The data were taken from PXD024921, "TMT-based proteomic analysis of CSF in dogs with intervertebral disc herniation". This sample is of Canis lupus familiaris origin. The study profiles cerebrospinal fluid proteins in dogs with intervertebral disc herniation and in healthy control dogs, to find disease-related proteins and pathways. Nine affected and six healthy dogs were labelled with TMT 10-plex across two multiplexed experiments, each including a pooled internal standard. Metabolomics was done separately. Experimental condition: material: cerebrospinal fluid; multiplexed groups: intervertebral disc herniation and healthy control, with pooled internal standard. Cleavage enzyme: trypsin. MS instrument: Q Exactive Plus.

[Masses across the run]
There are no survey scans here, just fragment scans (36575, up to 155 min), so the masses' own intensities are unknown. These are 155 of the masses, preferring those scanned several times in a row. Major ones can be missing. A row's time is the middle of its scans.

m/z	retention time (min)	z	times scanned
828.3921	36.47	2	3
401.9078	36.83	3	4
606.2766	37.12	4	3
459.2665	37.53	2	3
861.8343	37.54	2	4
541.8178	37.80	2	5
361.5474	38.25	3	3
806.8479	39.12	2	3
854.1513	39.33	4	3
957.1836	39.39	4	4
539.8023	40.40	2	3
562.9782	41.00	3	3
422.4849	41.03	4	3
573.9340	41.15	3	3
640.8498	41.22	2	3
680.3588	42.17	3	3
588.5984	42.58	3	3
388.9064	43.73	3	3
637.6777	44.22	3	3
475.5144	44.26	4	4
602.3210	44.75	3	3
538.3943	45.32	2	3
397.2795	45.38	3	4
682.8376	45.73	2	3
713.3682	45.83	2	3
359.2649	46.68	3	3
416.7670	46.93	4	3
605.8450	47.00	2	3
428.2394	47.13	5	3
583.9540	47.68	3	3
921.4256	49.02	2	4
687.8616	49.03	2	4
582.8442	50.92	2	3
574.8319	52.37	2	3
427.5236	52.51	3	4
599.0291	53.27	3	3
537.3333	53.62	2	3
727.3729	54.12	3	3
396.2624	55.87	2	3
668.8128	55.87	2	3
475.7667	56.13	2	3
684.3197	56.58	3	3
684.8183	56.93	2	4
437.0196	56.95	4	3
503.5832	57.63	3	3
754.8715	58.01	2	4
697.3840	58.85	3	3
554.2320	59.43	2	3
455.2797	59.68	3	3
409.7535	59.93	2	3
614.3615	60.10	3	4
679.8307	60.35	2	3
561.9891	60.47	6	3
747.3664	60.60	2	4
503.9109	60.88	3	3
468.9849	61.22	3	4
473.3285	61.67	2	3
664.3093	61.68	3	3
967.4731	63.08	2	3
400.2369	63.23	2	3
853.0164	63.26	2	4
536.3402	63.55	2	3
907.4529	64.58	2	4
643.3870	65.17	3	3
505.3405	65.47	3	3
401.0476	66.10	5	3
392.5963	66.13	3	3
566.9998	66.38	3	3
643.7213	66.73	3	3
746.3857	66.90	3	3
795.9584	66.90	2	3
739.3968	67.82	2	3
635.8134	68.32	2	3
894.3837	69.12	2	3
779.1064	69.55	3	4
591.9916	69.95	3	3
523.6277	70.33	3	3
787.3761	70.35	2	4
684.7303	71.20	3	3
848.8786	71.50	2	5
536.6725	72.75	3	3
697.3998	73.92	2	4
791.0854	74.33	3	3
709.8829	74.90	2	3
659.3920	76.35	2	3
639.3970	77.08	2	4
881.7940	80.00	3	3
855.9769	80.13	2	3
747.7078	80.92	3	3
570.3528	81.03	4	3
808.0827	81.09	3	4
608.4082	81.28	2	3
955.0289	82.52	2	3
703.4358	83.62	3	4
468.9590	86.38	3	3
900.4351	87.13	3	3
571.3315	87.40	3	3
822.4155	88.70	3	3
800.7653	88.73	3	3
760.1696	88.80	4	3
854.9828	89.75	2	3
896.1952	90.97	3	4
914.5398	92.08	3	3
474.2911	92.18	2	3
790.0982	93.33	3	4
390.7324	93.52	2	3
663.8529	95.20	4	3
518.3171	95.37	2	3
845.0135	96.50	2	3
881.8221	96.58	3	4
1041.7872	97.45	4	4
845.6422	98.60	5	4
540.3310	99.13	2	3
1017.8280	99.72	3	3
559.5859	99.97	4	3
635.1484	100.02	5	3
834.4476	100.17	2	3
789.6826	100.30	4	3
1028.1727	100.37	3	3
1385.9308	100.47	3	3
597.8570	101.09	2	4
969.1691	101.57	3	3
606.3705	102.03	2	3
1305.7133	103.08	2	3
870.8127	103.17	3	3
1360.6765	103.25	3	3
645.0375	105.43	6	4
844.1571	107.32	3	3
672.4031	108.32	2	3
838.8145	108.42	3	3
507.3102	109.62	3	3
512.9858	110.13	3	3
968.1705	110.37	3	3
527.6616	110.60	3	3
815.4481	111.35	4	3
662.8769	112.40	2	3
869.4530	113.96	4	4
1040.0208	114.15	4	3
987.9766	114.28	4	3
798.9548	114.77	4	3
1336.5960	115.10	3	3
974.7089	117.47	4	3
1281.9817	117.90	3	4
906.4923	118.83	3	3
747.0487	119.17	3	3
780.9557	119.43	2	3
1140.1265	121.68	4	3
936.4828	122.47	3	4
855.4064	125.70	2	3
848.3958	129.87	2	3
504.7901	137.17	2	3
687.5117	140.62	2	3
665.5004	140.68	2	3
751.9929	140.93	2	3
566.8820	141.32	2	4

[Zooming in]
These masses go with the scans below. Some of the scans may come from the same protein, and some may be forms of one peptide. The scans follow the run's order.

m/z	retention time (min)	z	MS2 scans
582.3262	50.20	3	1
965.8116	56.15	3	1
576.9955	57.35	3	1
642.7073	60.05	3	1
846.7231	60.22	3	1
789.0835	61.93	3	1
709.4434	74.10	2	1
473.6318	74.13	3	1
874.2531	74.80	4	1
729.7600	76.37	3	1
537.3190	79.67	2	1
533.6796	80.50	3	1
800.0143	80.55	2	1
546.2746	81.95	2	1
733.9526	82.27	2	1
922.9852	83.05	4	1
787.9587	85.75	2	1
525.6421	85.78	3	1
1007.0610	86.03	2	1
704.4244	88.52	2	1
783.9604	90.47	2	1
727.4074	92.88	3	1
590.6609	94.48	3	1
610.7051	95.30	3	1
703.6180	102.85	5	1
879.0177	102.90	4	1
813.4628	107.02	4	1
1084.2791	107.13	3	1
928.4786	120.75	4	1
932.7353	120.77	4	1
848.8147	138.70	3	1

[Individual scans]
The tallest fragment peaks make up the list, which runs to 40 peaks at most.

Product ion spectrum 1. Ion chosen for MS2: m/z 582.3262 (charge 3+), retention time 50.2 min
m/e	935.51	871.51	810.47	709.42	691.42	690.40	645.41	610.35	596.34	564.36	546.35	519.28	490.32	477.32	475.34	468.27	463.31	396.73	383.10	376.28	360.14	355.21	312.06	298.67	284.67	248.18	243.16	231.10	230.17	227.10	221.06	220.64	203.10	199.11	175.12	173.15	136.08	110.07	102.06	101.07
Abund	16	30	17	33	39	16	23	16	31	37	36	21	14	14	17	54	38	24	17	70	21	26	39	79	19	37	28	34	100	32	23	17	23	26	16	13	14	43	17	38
Leading candidate: (tmt)-THQLTPEVM(ox)SK(tmt)
Reliability: confident
Protein: Alpha-2-macroglobulin (A2M, A0A8I3Q5H9)
Annotation: 101.07 -> imm(Q), 102.06 -> imm(E), 110.07 -> imm(H), 199.11 -> internal TP, 227.10 -> internal PE, 230.17 -> tag ion, 298.67 -> b3 2+, 355.21 -> b4 2+, 376.28 -> y1, 396.73 -> b5-H2O 2+, 463.31 -> y2, 468.27 -> b2, 546.35 -> y3-CH4SO, 596.34 -> b3, 610.35 -> y3, 645.41 -> y4-CH4SO, 709.42 -> b4, 810.47 -> b5, 871.51 -> y6-CH4SO, 935.51 -> y6

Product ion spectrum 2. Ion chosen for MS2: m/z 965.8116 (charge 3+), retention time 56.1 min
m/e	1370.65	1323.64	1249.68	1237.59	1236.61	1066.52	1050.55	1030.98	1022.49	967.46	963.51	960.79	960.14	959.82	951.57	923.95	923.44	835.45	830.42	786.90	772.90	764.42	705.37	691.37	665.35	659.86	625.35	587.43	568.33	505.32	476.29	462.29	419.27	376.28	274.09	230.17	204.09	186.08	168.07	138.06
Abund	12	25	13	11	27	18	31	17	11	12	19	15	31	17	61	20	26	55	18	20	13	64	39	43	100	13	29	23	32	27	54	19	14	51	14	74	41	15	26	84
Leading candidate: (tmt)-K(tmt)YSNPSNC(cam)YSGESQAVC(cam)EK(tmt)
Reliability: confident
Protein: Alpha-2-macroglobulin (A2M, A0A8I3Q5H9)
Annotation: 230.17 -> tag ion, 376.28 -> y1, 419.27 -> b3 2+, 476.29 -> b4 2+, 505.32 -> y2, 568.33 -> b6 2+, 587.43 -> b1, 625.35 -> b7 2+, 665.35 -> y3, 705.37 -> b8 2+, 764.42 -> y4, 786.90 -> b9 2+, 830.42 -> b10 2+, 835.45 -> y5, 923.44 -> b12 2+, 951.57 -> b4, 959.82 -> p-H2O 3+, 960.14 -> p-NH3 3+, 963.51 -> y6, 1022.49 -> b14-NH3 2+, 1030.98 -> b14 2+, 1050.55 -> y7, 1066.52 -> b15 2+, 1236.61 -> y9, 1249.68 -> b7, 1323.64 -> y10

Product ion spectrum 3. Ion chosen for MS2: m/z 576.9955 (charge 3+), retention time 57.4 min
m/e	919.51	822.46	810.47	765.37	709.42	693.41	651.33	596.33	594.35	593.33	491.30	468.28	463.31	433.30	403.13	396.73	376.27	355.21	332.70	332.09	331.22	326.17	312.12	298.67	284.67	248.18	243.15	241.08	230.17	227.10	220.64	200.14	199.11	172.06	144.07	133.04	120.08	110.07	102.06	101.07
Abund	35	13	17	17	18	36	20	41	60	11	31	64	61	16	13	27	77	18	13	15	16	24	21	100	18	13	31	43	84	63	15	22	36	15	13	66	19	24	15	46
Relative to scan 1, the neutral mass is about 15.99 Da lighter. Shared peaks include that scan's b2, b3, b3 2+, b4, b4 2+, b5, y1 and y2. Shifted by that mass: that scan's y3 to 594.35, y6 to 919.51.
Leading candidate: (tmt)-THQLTPEVMSK(tmt)
Reliability: confident
Protein: Alpha-2-macroglobulin (A2M, A0A8I3Q5H9)
Annotation: 101.07 -> imm(Q), 102.06 -> imm(E), 110.07 -> imm(H), 199.11 -> internal TP, 227.10 -> internal PE, 230.17 -> tag ion, 298.67 -> b3 2+, 326.17 -> internal PEV, 331.22 -> b1, 355.21 -> b4 2+, 376.27 -> y1, 396.73 -> b5-H2O 2+, 463.31 -> y2, 468.28 -> b2, 594.35 -> y3, 596.33 -> b3, 693.41 -> y4, 709.42 -> b4, 810.47 -> b5, 822.46 -> y5, 919.51 -> y6

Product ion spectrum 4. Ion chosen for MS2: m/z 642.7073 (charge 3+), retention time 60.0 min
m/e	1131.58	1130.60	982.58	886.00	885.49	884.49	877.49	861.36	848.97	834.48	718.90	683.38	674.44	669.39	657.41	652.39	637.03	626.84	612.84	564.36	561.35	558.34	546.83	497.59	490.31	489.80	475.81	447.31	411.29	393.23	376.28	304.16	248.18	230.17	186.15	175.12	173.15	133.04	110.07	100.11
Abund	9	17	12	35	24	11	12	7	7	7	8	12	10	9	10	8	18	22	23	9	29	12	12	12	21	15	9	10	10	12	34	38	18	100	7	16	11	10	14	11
Leading candidate: (tmt)-YK(tmt)VENC(cam)LANK(tmt)
Reliability: confident
Protein: Alpha-2-macroglobulin (A2M, A0A8I3Q5H9)
Annotation: 133.04 -> imm(C(cam)), 230.17 -> tag ion, 376.28 -> y1, 393.23 -> b1, 489.80 -> b4 2+, 490.31 -> y2, 546.83 -> b5 2+, 561.35 -> y3, 626.84 -> b6 2+, 637.03 -> p-NH3 3+, 657.41 -> y4-NH3, 674.44 -> y4, 683.38 -> b7 2+, 718.90 -> b8 2+, 834.48 -> y5

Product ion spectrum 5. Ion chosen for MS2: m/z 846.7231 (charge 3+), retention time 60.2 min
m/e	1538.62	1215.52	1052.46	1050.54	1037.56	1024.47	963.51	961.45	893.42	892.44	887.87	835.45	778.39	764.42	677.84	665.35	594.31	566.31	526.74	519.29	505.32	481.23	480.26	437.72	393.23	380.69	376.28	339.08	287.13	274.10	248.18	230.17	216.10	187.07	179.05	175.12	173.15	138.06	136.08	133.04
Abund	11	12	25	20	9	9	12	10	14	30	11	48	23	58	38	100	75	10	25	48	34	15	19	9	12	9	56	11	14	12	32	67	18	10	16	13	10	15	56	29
Relative to scan 2, this peptide measures about 357.27 Da lighter. Shared peaks include that scan's y1, y2, y3, y4, y5, y6 and y7. Shifted by that mass: that scan's b4 to 594.31 (b3 here), b7 to 892.44 (b6 here).
Leading candidate: (tmt)-YSNPSNC(cam)YSGESQAVC(cam)EK(tmt)
Reliability: confident
Protein: Alpha-2-macroglobulin (A2M, A0A8I3Q5H9)
Annotation: 133.04 -> imm(C(cam)), 136.08 -> imm(Y), 187.07 -> internal GE, 216.10 -> internal SQ, 230.17 -> tag ion, 274.10 -> internal SGE, 287.13 -> internal SQA, 376.28 -> y1, 393.23 -> b1, 480.26 -> b2, 505.32 -> y2, 566.31 -> a3, 594.31 -> b3, 665.35 -> y3, 764.42 -> y4, 778.39 -> b5, 835.45 -> y5, 892.44 -> b6, 963.51 -> y6, 1024.47 -> a7, 1050.54 -> y7, 1052.46 -> b7, 1215.52 -> b8

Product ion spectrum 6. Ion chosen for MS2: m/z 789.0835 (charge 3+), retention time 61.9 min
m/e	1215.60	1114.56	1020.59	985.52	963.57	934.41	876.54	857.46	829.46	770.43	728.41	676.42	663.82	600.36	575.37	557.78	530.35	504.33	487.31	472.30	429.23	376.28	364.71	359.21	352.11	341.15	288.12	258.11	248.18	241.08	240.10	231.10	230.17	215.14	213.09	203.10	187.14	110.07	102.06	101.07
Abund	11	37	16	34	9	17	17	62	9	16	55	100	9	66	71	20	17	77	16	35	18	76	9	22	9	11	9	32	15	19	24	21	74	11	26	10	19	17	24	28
Leading candidate: (tmt)-ELQQEQETEGSSLTAQK(tmt) with an M+1 precursor
Reliability: confident
Protein: Calcitonin receptor-stimulating peptide 2 (CRSP2, Q75V93)
Annotation: 101.07 -> imm(Q), 102.06 -> imm(E), 187.14 -> internal LT-CO, 203.10 -> internal ET-CO, 213.09 -> internal ET-H2O, 215.14 -> internal LT, 230.17 -> tag ion, 231.10 -> internal ET, 240.10 -> internal QE-H2O, 258.11 -> internal QE, 288.12 -> internal TEG, 359.21 -> b1, 376.28 -> y1, 472.30 -> b2, 487.31 -> y2-NH3, 504.33 -> y2, 575.37 -> y3, 600.36 -> b3, 676.42 -> y4, 728.41 -> b4, 829.46 -> a5, 857.46 -> b5, 876.54 -> y6, 963.57 -> y7, 985.52 -> b6, 1020.59 -> y8, 1114.56 -> b7, 1215.60 -> b8

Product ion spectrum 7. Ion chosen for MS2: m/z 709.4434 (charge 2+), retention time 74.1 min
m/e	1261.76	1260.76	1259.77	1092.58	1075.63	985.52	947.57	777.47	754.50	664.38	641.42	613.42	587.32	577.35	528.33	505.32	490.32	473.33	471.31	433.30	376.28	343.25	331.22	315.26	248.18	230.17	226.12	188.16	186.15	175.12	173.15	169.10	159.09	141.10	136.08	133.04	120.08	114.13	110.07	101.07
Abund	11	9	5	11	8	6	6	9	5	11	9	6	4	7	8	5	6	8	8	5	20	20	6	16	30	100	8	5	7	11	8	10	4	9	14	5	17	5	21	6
Leading candidate: (tmt)-IQGILSSGGK(tmt)
Reliability: confident
Protein: Ganglioside GM2 activator (GM2A, A0A8C0QF58)
Annotation: 101.07 -> imm(Q), 230.17 -> tag ion, 315.26 -> a1, 343.25 -> b1, 376.28 -> y1, 433.30 -> y2, 471.31 -> b2, 490.32 -> y3, 528.33 -> b3, 577.35 -> y4, 613.42 -> a4, 641.42 -> b4, 664.38 -> y5, 754.50 -> b5, 777.47 -> y6, 947.57 -> y8, 1075.63 -> y9

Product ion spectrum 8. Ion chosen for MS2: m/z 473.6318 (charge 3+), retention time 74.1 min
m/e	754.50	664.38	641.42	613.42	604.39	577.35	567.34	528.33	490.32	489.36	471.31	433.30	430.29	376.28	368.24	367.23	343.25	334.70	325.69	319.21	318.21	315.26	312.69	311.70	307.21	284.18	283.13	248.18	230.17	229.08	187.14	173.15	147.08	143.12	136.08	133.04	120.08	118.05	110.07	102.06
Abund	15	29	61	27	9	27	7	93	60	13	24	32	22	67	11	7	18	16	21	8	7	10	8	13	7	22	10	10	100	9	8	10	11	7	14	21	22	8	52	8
Leading candidate: (tmt)-IQGILSSGGK(tmt) with an M+1 precursor
Reliability: confident
Protein: Ganglioside GM2 activator (GM2A, A0A8C0QF58)
Annotation: 230.17 -> tag ion, 315.26 -> a1, 343.25 -> b1, 376.28 -> y1, 433.30 -> y2, 471.31 -> b2, 490.32 -> y3, 528.33 -> b3, 577.35 -> y4, 613.42 -> a4, 641.42 -> b4, 664.38 -> y5, 754.50 -> b5

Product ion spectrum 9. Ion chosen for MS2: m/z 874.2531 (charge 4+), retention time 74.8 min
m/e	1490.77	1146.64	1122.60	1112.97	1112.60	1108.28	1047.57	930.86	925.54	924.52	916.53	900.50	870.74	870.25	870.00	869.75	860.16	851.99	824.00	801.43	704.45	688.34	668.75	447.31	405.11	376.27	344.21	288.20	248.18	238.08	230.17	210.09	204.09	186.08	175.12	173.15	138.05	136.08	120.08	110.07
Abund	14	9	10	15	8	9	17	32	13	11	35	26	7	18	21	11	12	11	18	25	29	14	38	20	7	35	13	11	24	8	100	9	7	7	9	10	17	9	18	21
Leading candidate: (tmt)-NQESLVFVQTDK(tmt)PIYK(tmt)PDQTVK(tmt)
Reliability: probable
Protein: Alpha-2-macroglobulin (A2M, A0A8I3Q5H9)
Annotation: 120.08 -> imm(F), 136.08 -> imm(Y), 230.17 -> tag ion, 344.21 -> b1, 376.27 -> y1, 668.75 -> y11 3+, 688.34 -> b4, 704.45 -> y4, 801.43 -> b5, 824.00 -> y10 2+, 860.16 -> b16 3+, 869.75 -> p-H2O 4+, 870.00 -> p-NH3 4+, 870.25 -> p-NH3 4+ isotope, 900.50 -> b6, 916.53 -> y6, 924.52 -> b12 2+, 930.86 -> b18 3+, 1047.57 -> b7, 1146.64 -> b8, 1490.77 -> b11

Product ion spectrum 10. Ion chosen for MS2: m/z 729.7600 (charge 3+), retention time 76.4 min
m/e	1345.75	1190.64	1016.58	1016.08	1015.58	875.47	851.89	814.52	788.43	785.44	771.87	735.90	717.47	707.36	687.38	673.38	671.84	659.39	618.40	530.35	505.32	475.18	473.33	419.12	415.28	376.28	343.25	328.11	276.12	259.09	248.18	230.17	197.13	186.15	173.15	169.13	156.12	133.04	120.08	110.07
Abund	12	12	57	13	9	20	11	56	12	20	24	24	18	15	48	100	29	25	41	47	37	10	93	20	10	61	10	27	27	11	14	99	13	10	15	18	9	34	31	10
Leading candidate: (tmt)-VMADLGLNERQIIQ(deam)K(tmt)
Reliability: possible
Other possibilities: (tmt)-MLSLPRARQGLETEK(tmt) (unlikely)
Protein: Nesprin-1 (SYNE1, A0A8C0SWQ7), if the peptide is right
Annotation, taking the likeliest candidate: 230.17 -> tag ion, 376.28 -> y1, 505.32 -> y2, 618.40 -> y3, 785.44 -> b12 2+

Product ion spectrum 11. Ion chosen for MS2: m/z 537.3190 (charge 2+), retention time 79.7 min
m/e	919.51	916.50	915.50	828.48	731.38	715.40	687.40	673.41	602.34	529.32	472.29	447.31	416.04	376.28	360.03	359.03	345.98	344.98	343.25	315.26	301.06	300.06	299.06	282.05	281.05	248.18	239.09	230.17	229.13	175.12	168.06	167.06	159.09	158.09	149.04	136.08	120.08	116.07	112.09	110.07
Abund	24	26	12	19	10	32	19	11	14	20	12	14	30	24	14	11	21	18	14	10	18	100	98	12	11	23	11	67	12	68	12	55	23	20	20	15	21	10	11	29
Leading candidate: (tmt)-LEGWLAR
Reliability: confident
Protein: Calcitonin receptor-stimulating peptide 2 (CRSP2, Q75V93)
Annotation: 112.09 -> imm(R-NH3), 158.09 -> y1-NH3, 159.09 -> imm(W), 175.12 -> y1, 229.13 -> y2-NH3, 230.17 -> tag ion, 315.26 -> a1, 343.25 -> b1, 472.29 -> b2, 529.32 -> b3, 602.34 -> y5, 687.40 -> a4, 715.40 -> b4, 731.38 -> y6, 828.48 -> b5

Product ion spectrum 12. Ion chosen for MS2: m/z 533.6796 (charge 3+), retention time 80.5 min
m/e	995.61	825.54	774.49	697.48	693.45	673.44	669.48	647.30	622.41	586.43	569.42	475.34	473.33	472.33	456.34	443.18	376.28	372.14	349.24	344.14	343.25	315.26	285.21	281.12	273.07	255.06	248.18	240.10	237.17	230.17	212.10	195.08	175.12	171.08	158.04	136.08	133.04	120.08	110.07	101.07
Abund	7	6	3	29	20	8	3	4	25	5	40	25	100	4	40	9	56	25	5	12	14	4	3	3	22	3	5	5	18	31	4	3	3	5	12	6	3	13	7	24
Leading candidate: (tmt)-LLLQQTSLPK(tmt)
Reliability: confident
Protein: Alpha-2-macroglobulin (A2M, A0A8I3Q5H9)
Annotation: 101.07 -> imm(Q), 230.17 -> tag ion, 237.17 -> y2 2+, 315.26 -> a1, 343.25 -> b1, 376.28 -> y1, 456.34 -> b2, 473.33 -> y2, 569.42 -> b3, 669.48 -> a4, 673.44 -> y4, 697.48 -> b4, 774.49 -> y5, 825.54 -> b5, 995.61 -> b7-H2O

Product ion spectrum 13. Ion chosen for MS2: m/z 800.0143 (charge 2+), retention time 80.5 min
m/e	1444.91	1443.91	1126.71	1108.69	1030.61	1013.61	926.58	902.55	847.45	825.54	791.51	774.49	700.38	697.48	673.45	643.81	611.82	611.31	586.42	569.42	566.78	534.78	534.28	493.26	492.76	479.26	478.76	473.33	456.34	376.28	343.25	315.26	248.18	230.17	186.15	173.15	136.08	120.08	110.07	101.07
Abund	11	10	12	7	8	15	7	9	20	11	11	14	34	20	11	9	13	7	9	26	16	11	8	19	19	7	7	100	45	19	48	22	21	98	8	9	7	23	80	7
Same neutral mass as scan 12, at another charge and at about the same time. Shared peaks include scan 12's b2, b3, b4, b5, y1, y2, y4 and y5.
Leading candidate: (tmt)-LLLQQTSLPK(tmt)
Reliability: confident
Protein: Alpha-2-macroglobulin (A2M, A0A8I3Q5H9)
Annotation: 101.07 -> imm(Q), 230.17 -> tag ion, 315.26 -> a1, 343.25 -> b1, 376.28 -> y1, 456.34 -> b2, 473.33 -> y2, 569.42 -> b3, 586.42 -> y3, 673.45 -> y4, 697.48 -> b4, 774.49 -> y5, 791.51 -> p-NH3 2+, 825.54 -> b5, 902.55 -> y6, 926.58 -> b6, 1013.61 -> b7, 1030.61 -> y7, 1108.69 -> b8-H2O, 1126.71 -> b8

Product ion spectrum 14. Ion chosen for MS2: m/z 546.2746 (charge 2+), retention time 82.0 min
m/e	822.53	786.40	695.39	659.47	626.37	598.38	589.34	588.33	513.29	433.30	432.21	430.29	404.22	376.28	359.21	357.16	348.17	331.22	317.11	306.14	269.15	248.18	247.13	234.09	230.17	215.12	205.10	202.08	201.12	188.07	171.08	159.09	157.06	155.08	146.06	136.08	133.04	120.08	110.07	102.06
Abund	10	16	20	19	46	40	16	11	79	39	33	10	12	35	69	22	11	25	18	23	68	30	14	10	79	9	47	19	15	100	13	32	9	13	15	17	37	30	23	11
Leading candidate: (tmt)-EPGIC(cam)TW
Reliability: confident
Protein: Metalloproteinase inhibitor 1 (TIMP1, P81546)
Annotation: 102.06 -> imm(E), 133.04 -> imm(C(cam)), 159.09 -> imm(W), 205.10 -> y1, 230.17 -> tag ion, 306.14 -> y2, 331.22 -> a1, 359.21 -> b1, 513.29 -> b3, 598.38 -> a4, 626.37 -> b4, 786.40 -> b5

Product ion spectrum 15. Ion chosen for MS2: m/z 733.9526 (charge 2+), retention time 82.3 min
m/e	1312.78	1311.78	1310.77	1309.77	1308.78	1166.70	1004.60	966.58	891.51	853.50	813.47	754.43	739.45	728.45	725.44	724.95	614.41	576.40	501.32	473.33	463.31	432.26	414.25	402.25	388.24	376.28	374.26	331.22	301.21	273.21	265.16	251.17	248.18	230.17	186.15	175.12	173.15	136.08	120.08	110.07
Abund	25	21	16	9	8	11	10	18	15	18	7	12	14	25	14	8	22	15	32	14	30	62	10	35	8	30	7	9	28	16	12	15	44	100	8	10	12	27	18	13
Leading candidate: (tmt)-ATVLNYLSK(tmt)
Reliability: confident
Protein: Alpha-2-macroglobulin (A2M, A0A8I3Q5H9)
Annotation: 136.08 -> imm(Y), 230.17 -> tag ion, 273.21 -> a1, 301.21 -> b1, 374.26 -> a2, 376.28 -> y1, 402.25 -> b2, 463.31 -> y2, 473.33 -> a3, 501.32 -> b3, 576.40 -> y3, 614.41 -> b4, 724.95 -> p-H2O 2+, 725.44 -> p-NH3 2+, 728.45 -> b5, 739.45 -> y4, 853.50 -> y5, 891.51 -> b6, 966.58 -> y6, 1004.60 -> b7, 1166.70 -> y8

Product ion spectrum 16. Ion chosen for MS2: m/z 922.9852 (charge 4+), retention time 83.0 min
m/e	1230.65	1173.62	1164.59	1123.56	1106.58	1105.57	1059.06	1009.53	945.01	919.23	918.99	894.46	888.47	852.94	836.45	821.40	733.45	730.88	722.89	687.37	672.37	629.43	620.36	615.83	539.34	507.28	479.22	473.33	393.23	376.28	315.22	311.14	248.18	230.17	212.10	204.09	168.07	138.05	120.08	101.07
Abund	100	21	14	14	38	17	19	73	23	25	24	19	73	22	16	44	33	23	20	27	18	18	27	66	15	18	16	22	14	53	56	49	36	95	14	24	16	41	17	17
Leading candidate: (tmt)-YNILPEREESPFALEVQTLPQTC(cam)DRPK(tmt)
Reliability: probable
Protein: Alpha-2-macroglobulin (A2M, A0A8I3Q5H9)
Annotation: 101.07 -> imm(Q), 120.08 -> imm(F), 230.17 -> tag ion, 315.22 -> y3 2+, 376.28 -> y1, 393.23 -> b1, 473.33 -> y2, 507.28 -> b2, 615.83 -> y8 2+, 620.36 -> b3, 629.43 -> y3, 672.37 -> y9 2+, 687.37 -> b9 2+, 722.89 -> y10 2+, 730.88 -> b10 2+, 733.45 -> b4, 852.94 -> b12 2+, 888.47 -> b13 2+, 945.01 -> b14 2+, 1009.53 -> b15 2+, 1059.06 -> b16 2+, 1106.58 -> y17-NH3 2+, 1173.62 -> b18 2+, 1230.65 -> y8

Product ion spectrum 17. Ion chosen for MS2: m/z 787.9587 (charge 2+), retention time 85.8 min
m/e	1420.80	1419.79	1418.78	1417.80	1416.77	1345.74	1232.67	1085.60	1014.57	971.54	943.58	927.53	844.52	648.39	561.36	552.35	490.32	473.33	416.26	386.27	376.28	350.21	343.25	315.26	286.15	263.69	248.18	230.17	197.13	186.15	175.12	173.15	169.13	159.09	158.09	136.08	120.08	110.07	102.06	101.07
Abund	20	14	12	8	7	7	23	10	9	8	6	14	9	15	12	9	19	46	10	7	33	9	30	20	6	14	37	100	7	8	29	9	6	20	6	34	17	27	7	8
Leading candidate: (tmt)-LFASPVVSELQR
Reliability: confident
Protein: Alpha-2-macroglobulin (A2M, A0A8I3Q5H9)
Annotation: 101.07 -> imm(Q), 102.06 -> imm(E), 120.08 -> imm(F), 158.09 -> y1-NH3, 175.12 -> y1, 230.17 -> tag ion, 286.15 -> y2-NH3, 315.26 -> a1, 343.25 -> b1, 416.26 -> y3, 490.32 -> b2, 561.36 -> b3, 648.39 -> b4, 844.52 -> b6, 927.53 -> y8, 943.58 -> b7, 1014.57 -> y9, 1085.60 -> y10, 1232.67 -> y11

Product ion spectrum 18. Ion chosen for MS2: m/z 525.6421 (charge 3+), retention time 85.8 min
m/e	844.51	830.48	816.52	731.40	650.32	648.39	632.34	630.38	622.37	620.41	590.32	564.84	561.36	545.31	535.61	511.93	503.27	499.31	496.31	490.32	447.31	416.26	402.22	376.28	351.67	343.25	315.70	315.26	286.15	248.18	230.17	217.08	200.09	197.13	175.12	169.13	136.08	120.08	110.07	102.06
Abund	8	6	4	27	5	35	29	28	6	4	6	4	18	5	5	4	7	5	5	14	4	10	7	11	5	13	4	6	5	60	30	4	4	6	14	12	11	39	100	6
Same neutral mass as scan 17, at another charge and at about the same time. Shared peaks include that scan's b1, b2, b3, b4, b6, y1 and y3.
Leading candidate: (tmt)-LFASPVVSELQR
Reliability: confident
Protein: Alpha-2-macroglobulin (A2M, A0A8I3Q5H9)
Annotation: 102.06 -> imm(E), 120.08 -> imm(F), 169.13 -> internal PV-CO, 175.12 -> y1, 197.13 -> internal PV, 217.08 -> internal SE, 230.17 -> tag ion, 286.15 -> y2-NH3, 315.26 -> a1, 343.25 -> b1, 416.26 -> y3, 490.32 -> b2, 545.31 -> y4, 561.36 -> b3, 630.38 -> b4-H2O, 632.34 -> y5, 648.39 -> b4, 731.40 -> y6, 816.52 -> a6, 830.48 -> y7, 844.51 -> b6

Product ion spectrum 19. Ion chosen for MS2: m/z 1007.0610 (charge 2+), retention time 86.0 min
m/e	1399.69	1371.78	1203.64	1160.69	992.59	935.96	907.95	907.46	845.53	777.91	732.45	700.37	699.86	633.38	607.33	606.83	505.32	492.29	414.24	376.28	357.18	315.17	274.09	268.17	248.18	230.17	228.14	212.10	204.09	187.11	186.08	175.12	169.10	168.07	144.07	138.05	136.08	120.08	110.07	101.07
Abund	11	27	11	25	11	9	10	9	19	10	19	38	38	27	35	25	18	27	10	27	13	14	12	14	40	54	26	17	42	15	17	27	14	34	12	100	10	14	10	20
Leading candidate: VSVQLDPNPAFLVQEK(tmt)
Reliability: confident
Protein: Alpha-2-macroglobulin (A2M, A0A8I3Q5H9)
Annotation: 101.07 -> imm(Q), 120.08 -> imm(F), 169.10 -> b2-H2O, 187.11 -> b2, 230.17 -> tag ion, 268.17 -> b3-H2O, 315.17 -> internal SVQ, 357.18 -> internal QLD, 376.28 -> y1, 414.24 -> b4, 505.32 -> y2, 633.38 -> y3, 732.45 -> y4, 845.53 -> y5, 992.59 -> y6, 1160.69 -> y8, 1371.78 -> y10

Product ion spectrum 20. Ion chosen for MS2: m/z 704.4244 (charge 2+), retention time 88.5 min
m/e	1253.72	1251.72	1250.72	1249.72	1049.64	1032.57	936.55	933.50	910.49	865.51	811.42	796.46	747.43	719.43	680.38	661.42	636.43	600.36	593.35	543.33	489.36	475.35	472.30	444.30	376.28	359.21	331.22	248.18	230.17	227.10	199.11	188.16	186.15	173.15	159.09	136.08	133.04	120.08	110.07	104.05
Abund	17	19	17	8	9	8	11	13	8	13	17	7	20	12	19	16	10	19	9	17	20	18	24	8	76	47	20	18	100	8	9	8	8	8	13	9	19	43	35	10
Leading candidate: (tmt)-ELAGFWVK(tmt)
Reliability: confident
Protein: Ganglioside GM2 activator (GM2A, A0A8C0QF58)
Annotation: 120.08 -> imm(F), 159.09 -> imm(W), 230.17 -> tag ion, 331.22 -> a1, 359.21 -> b1, 376.28 -> y1, 444.30 -> a2, 472.30 -> b2, 475.35 -> y2, 543.33 -> b3, 600.36 -> b4, 661.42 -> y3, 719.43 -> a5, 747.43 -> b5, 865.51 -> y5, 933.50 -> b6, 936.55 -> y6, 1032.57 -> b7, 1049.64 -> y7

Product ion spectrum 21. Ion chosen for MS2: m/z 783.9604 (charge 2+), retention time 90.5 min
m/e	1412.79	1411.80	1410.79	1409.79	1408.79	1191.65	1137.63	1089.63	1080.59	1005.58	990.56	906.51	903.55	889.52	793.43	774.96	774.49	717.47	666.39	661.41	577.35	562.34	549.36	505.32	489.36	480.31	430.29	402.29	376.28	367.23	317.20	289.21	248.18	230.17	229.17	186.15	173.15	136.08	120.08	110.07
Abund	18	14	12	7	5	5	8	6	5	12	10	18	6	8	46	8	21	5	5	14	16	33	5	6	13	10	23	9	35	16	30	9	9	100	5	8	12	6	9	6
Leading candidate: (tmt)-SLFTDLVGEK(tmt)
Reliability: confident
Protein: Alpha-2-macroglobulin (A2M, A0A8I3Q5H9)
Annotation: 120.08 -> imm(F), 230.17 -> tag ion, 289.21 -> a1, 317.20 -> b1, 376.28 -> y1, 402.29 -> a2, 430.29 -> b2, 505.32 -> y2, 549.36 -> a3, 562.34 -> y3, 577.35 -> b3, 661.41 -> y4, 774.49 -> y5, 774.96 -> p-H2O 2+, 793.43 -> b5, 889.52 -> y6, 906.51 -> b6, 990.56 -> y7, 1005.58 -> b7, 1137.63 -> y8, 1191.65 -> b9

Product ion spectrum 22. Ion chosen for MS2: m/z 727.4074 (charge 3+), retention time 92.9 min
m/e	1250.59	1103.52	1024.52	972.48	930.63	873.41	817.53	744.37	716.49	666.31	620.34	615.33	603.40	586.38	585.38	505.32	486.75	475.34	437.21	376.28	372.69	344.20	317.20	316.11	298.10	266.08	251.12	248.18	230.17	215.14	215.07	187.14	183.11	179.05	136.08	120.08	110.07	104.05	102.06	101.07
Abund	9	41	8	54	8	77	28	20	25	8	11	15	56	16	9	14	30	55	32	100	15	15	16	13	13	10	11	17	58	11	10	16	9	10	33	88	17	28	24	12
Leading candidate: (tmt)-SPSNEEVMFLTIQVK(tmt)
Reliability: confident
Protein: Alpha-2-macroglobulin (A2M, A0A8I3Q5H9)
Annotation: 101.07 -> imm(Q), 102.06 -> imm(E), 104.05 -> imm(M), 120.08 -> imm(F), 187.14 -> internal LT-CO, 215.14 -> internal LT, 230.17 -> tag ion, 317.20 -> b1, 376.28 -> y1, 475.34 -> y2, 586.38 -> y3-NH3, 603.40 -> y3, 615.33 -> b4, 716.49 -> y4, 744.37 -> b5, 817.53 -> y5, 873.41 -> b6, 972.48 -> b7, 1103.52 -> b8, 1250.59 -> b9

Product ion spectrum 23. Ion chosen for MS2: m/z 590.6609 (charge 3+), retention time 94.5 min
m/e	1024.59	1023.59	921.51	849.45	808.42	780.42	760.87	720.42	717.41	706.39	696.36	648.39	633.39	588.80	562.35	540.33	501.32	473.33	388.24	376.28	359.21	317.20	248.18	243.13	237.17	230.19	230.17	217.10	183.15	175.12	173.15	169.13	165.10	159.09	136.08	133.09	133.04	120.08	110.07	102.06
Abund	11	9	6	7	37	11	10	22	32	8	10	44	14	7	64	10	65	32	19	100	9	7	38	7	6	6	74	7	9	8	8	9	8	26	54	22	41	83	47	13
Leading candidate: (tmt)-SALFC(cam)LESAWK(tmt)
Reliability: confident
Protein: Alpha-2-macroglobulin (A2M, A0A8I3Q5H9)
Annotation: 102.06 -> imm(E), 120.08 -> imm(F), 133.04 -> imm(C(cam)), 159.09 -> imm(W), 230.17 -> tag ion, 243.13 -> internal LE, 317.20 -> b1, 376.28 -> y1, 388.24 -> b2, 473.33 -> a3, 501.32 -> b3, 562.35 -> y2, 633.39 -> y3, 648.39 -> b4, 720.42 -> y4, 780.42 -> a5, 808.42 -> b5, 849.45 -> y5, 921.51 -> b6

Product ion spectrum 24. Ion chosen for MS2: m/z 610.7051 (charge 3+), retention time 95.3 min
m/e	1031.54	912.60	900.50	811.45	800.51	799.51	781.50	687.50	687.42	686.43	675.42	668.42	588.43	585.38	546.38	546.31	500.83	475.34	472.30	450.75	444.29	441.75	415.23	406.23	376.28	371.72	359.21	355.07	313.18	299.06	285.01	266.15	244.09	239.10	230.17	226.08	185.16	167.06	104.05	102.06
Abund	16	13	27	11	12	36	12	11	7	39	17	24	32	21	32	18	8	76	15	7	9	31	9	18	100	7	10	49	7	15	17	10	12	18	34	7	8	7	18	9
Leading candidate: (tmt)-EILTLLNEEAVK(tmt)
Reliability: confident
Protein: Alpha-2-macroglobulin (A2M, A0A8I3Q5H9)
Annotation: 102.06 -> imm(E), 226.08 -> internal NE-H2O, 230.17 -> tag ion, 244.09 -> internal NE, 359.21 -> b1, 376.28 -> y1, 450.75 -> y6-H2O 2+, 472.30 -> b2, 475.34 -> y2, 546.38 -> y3, 585.38 -> b3, 668.42 -> b4-H2O, 675.42 -> y4, 686.43 -> b4, 781.50 -> b5-H2O, 799.51 -> b5, 900.50 -> y6-H2O, 912.60 -> b6
Probable second peptide in the scan: (tmt)-QTSPVSAMLVLVK(tmt), 3+, precursor 611.04. Ions: 546.31 -> b3, 588.43 -> y3, 687.50 -> y4, 1031.54 -> b8

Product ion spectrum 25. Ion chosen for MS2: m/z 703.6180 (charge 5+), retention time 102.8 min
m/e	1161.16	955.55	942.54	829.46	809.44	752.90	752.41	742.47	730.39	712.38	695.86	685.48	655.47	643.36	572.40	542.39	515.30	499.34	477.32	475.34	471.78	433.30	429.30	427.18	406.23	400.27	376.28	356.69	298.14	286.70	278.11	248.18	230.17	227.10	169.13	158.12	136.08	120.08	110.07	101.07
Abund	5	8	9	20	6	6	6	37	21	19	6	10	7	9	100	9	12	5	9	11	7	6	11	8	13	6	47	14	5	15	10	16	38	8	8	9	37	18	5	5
Leading candidate: (tmt)-AVDQSVLLAK(tmt)PEAELSAASVYNLLPVK(tmt) with an M+1 precursor
Reliability: probable
Protein: Alpha-2-macroglobulin (A2M, A0A8I3Q5H9)
Annotation: 101.07 -> imm(Q), 136.08 -> imm(Y), 227.10 -> internal PE, 230.17 -> tag ion, 278.11 -> internal YN, 286.70 -> y3 2+, 298.14 -> internal PEA, 376.28 -> y1, 400.27 -> b2, 427.18 -> internal PEAE, 429.30 -> internal AK(tmt), 475.34 -> y2, 515.30 -> b3, 542.39 -> internal LAK(tmt), 572.40 -> y3, 643.36 -> b4, 655.47 -> internal LLAK(tmt), 685.48 -> y4, 712.38 -> b5-H2O, 730.39 -> b5, 742.47 -> b10 2+, 829.46 -> b6, 942.54 -> b7, 955.55 -> b14 2+, 1161.16 -> b19-H2O 2+

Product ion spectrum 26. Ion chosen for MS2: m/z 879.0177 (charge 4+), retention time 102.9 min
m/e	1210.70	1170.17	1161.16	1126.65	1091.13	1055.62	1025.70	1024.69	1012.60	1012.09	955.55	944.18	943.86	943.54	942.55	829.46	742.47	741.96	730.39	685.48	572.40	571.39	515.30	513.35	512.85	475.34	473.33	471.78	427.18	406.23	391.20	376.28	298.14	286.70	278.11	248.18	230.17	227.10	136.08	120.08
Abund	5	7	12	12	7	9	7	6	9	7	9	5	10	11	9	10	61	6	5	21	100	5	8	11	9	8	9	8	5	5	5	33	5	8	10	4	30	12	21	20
Leading candidate: (tmt)-AVDQSVLLAK(tmt)PEAELSAASVYNLLPVK(tmt)
Reliability: confident
Protein: Alpha-2-macroglobulin (A2M, A0A8I3Q5H9)
Annotation: 136.08 -> imm(Y), 227.10 -> internal PE, 230.17 -> tag ion, 278.11 -> internal YN, 286.70 -> y3 2+, 298.14 -> internal PEA, 376.28 -> y1, 391.20 -> internal YNL, 427.18 -> internal PEAE, 475.34 -> y2, 515.30 -> b3, 572.40 -> y3, 685.48 -> y4, 730.39 -> b5, 742.47 -> b10 2+, 829.46 -> b6, 942.55 -> b7, 955.55 -> b14 2+, 1012.09 -> b15 2+, 1012.60 -> b15 2+ isotope, 1091.13 -> b17 2+, 1161.16 -> b19-H2O 2+, 1170.17 -> b19 2+, 1210.70 -> b20-H2O 2+

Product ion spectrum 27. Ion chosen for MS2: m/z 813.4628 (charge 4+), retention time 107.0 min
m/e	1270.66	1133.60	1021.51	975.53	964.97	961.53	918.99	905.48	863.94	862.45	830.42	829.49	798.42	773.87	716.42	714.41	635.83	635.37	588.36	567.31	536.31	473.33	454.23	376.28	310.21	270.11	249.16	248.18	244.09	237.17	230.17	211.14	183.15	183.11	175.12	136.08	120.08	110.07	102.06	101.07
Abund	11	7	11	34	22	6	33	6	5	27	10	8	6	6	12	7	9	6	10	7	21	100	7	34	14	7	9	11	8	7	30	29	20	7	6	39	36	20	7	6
Leading candidate: (tmt)-VVSLDENFHPLNELIPLVYIQDPK(tmt)
Reliability: probable
Protein: Alpha-2-macroglobulin (A2M, A0A8I3Q5H9)
Annotation: 101.07 -> imm(Q), 102.06 -> imm(E), 110.07 -> imm(H), 120.08 -> imm(F), 136.08 -> imm(Y), 183.15 -> internal PL-CO, 211.14 -> internal PL, 230.17 -> tag ion, 237.17 -> y2 2+, 244.09 -> internal EN, 310.21 -> internal PLV, 376.28 -> y1, 454.23 -> internal PLNE, 473.33 -> y2, 588.36 -> y3, 635.83 -> b9 2+, 716.42 -> y4, 829.49 -> y5, 862.45 -> b13 2+, 918.99 -> b14 2+, 975.53 -> b15 2+, 1133.60 -> b8, 1270.66 -> b9

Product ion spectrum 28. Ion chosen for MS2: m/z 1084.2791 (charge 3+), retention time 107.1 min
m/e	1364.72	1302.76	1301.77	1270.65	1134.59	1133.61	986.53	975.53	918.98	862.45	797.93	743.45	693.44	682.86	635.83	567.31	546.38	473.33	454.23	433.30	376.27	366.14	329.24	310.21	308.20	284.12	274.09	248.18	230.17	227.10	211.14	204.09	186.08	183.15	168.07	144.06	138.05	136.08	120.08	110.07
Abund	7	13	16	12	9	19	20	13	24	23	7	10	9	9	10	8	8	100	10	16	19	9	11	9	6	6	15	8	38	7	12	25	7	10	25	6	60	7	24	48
Same neutral mass as scan 27, at another charge and at about the same time. Shared peaks include that scan's b8, b9, b9 2+, b13 2+, b14 2+, b15 2+, y1 and y2.
Leading candidate: (tmt)-VVSLDENFHPLNELIPLVYIQDPK(tmt)
Reliability: probable
Protein: Alpha-2-macroglobulin (A2M, A0A8I3Q5H9)
Annotation: 110.07 -> imm(H), 120.08 -> imm(F), 136.08 -> imm(Y), 183.15 -> internal PL-CO, 211.14 -> internal PL, 230.17 -> tag ion, 310.21 -> internal PLV, 329.24 -> b1, 376.27 -> y1, 454.23 -> internal PLNE, 473.33 -> y2, 567.31 -> internal PLNEL, 635.83 -> b9 2+, 743.45 -> b5, 797.93 -> b12 2+, 862.45 -> b13 2+, 918.98 -> b14 2+, 975.53 -> b15 2+, 986.53 -> b7, 1133.61 -> b8, 1270.65 -> b9, 1301.77 -> y9

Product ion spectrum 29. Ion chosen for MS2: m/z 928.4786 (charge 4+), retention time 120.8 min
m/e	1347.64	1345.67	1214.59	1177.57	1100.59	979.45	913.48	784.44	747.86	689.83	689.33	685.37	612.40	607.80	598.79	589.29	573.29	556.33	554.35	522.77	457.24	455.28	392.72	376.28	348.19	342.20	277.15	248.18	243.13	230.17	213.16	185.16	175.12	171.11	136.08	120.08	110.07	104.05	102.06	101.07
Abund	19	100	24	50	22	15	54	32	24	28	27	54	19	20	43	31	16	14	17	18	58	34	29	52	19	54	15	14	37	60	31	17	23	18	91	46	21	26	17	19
Leading candidate: (tmt)-APSAEVEMTSYVLLAYLVAQPAPTSEELTSASR
Reliability: probable
Protein: Alpha-2-macroglobulin (A2M, A0A8I3Q5H9)
Annotation: 101.07 -> imm(Q), 102.06 -> imm(E), 104.05 -> imm(M), 136.08 -> imm(Y), 171.11 -> internal VA, 175.12 -> y1, 185.16 -> internal VL-CO, 213.16 -> internal VL, 230.17 -> tag ion, 243.13 -> internal EL, 277.15 -> internal YL, 348.19 -> internal LAY, 556.33 -> b4, 589.29 -> y11 2+, 685.37 -> b5, 784.44 -> b6, 913.48 -> b7, 979.45 -> y9, 1100.59 -> y21-NH3 2+, 1177.57 -> y11, 1214.59 -> b10-H2O, 1345.67 -> y13

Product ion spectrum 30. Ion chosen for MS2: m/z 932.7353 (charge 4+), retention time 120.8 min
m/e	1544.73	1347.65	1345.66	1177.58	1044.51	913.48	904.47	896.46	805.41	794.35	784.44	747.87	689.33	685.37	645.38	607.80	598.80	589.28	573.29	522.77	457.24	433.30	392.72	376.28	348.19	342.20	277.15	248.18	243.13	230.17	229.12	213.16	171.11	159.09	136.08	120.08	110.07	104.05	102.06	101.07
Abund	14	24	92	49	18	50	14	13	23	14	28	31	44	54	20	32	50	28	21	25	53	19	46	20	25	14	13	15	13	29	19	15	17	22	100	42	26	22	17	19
Leading candidate: (tmt)-APSAEVEM(ox)TSYVLLAYLVAQPAPTSEELTSASR with an M+1 precursor
Reliability: possible
Other possibilities: (tmt)-APSAEVEMTSYVLLAYLVAQP(ox)APTSEELTSASR with an M+1 precursor (unlikely)
Protein: Alpha-2-macroglobulin (A2M, A0A8I3Q5H9), if the peptide is right
Annotation, taking the likeliest candidate: 101.07 -> imm(Q), 102.06 -> imm(E), 104.05 -> imm(M), 136.08 -> imm(Y), 230.17 -> tag ion, 348.19 -> internal LAY, 589.28 -> y11 2+, 685.37 -> b5, 784.44 -> b6, 913.48 -> b7, 1177.58 -> y11, 1345.66 -> y13, 1347.65 -> b11-CH4SO, 1544.73 -> y15

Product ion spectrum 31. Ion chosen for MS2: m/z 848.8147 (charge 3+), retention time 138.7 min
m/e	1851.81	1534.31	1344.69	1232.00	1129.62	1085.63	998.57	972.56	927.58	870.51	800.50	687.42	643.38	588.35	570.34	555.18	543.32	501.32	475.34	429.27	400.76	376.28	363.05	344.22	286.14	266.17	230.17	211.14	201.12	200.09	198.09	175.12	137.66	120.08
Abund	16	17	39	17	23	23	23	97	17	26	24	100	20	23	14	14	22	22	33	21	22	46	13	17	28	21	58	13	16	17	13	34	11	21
Leading candidate: (tmt)-ASISVLGDILGSAMQNIQNLLR with an M+2 precursor
Reliability: confident
Protein: Alpha-2-macroglobulin (A2M, A0A8I3Q5H9)
Annotation: 175.12 -> y1, 201.12 -> internal SI, 230.17 -> tag ion, 286.14 -> internal LGD, 501.32 -> b3, 570.34 -> b4-H2O, 588.35 -> b4, 643.38 -> y5, 687.42 -> b5, 800.50 -> b6, 870.51 -> y7, 972.56 -> b8, 998.57 -> y8, 1085.63 -> b9, 1129.62 -> y9, 1344.69 -> y12

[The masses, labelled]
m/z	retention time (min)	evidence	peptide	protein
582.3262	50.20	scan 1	(tmt)-THQLTPEVM(ox)SK(tmt)	A2M
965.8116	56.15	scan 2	(tmt)-K(tmt)YSNPSNC(cam)YSGESQAVC(cam)EK(tmt)	A2M
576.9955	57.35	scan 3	(tmt)-THQLTPEVMSK(tmt)	A2M
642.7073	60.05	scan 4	(tmt)-YK(tmt)VENC(cam)LANK(tmt)	A2M
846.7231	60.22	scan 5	(tmt)-YSNPSNC(cam)YSGESQAVC(cam)EK(tmt)	A2M
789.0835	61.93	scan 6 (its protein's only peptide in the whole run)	(tmt)-ELQQEQETEGSSLTAQK(tmt) with an M+1 precursor	CRSP2 (rests on one peptide)
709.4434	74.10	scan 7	(tmt)-IQGILSSGGK(tmt)	GM2A
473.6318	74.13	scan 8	(tmt)-IQGILSSGGK(tmt) with an M+1 precursor	GM2A
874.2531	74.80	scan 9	(tmt)-NQESLVFVQTDK(tmt)PIYK(tmt)PDQTVK(tmt)	A2M
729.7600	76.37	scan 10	(tmt)-VMADLGLNERQIIQ(deam)K(tmt) (only a guess)	SYNE1, if the peptide is right
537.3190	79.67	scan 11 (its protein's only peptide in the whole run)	(tmt)-LEGWLAR	CRSP2 (rests on one peptide)
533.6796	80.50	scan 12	(tmt)-LLLQQTSLPK(tmt)	A2M
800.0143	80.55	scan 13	(tmt)-LLLQQTSLPK(tmt)	A2M
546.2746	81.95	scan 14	(tmt)-EPGIC(cam)TW	TIMP1
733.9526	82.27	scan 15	(tmt)-ATVLNYLSK(tmt)	A2M
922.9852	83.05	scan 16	(tmt)-YNILPEREESPFALEVQTLPQTC(cam)DRPK(tmt)	A2M
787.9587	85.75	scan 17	(tmt)-LFASPVVSELQR	A2M
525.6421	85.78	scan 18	(tmt)-LFASPVVSELQR	A2M
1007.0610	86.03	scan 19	VSVQLDPNPAFLVQEK(tmt)	A2M
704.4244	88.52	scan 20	(tmt)-ELAGFWVK(tmt)	GM2A
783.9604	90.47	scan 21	(tmt)-SLFTDLVGEK(tmt)	A2M
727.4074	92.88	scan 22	(tmt)-SPSNEEVMFLTIQVK(tmt)	A2M
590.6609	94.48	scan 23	(tmt)-SALFC(cam)LESAWK(tmt)	A2M
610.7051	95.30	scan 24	(tmt)-EILTLLNEEAVK(tmt)	A2M
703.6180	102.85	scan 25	(tmt)-AVDQSVLLAK(tmt)PEAELSAASVYNLLPVK(tmt) with an M+1 precursor	A2M
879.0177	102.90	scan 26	(tmt)-AVDQSVLLAK(tmt)PEAELSAASVYNLLPVK(tmt)	A2M
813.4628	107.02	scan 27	(tmt)-VVSLDENFHPLNELIPLVYIQDPK(tmt)	A2M
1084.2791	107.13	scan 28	(tmt)-VVSLDENFHPLNELIPLVYIQDPK(tmt)	A2M
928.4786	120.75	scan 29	(tmt)-APSAEVEMTSYVLLAYLVAQPAPTSEELTSASR	A2M
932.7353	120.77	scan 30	(tmt)-APSAEVEM(ox)TSYVLLAYLVAQPAPTSEELTSASR with an M+1 precursor (only a guess)	A2M, if the peptide is right
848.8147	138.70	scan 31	(tmt)-ASISVLGDILGSAMQNIQNLLR with an M+2 precursor	A2M

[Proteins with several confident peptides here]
- Scans 1, 2, 3, 4, 5, 9, 12, 13, 15, 16, 17, 18, 19, 21, 22, 23, 24, 25, 26, 27, 28, 29 and 31: 18 peptides of Alpha-2-macroglobulin (A2M, A0A8I3Q5H9). These scans cover residues 72-81, 94-108, 124-145, 148-171, 271-289, 558-567, 599-625, 705-716, 815-823, 827-842, 947-968, 994-1004, 1124-1134, 1166-1177, 1202-1234, 1299-1308 and 1331-1357 of its 1475 residues. Scan 30 may belong here too.
- Scans 6 and 11: 2 peptides of Calcitonin receptor-stimulating peptide 2 (CRSP2, Q75V93). These scans cover residues 64-80 and 93-99 of its 127 residues.
- Scans 7, 8 and 20: 2 peptides of Ganglioside GM2 activator (GM2A, A0A8C0QF58). These scans cover residues 92-99 and 173-182 of its 196 residues.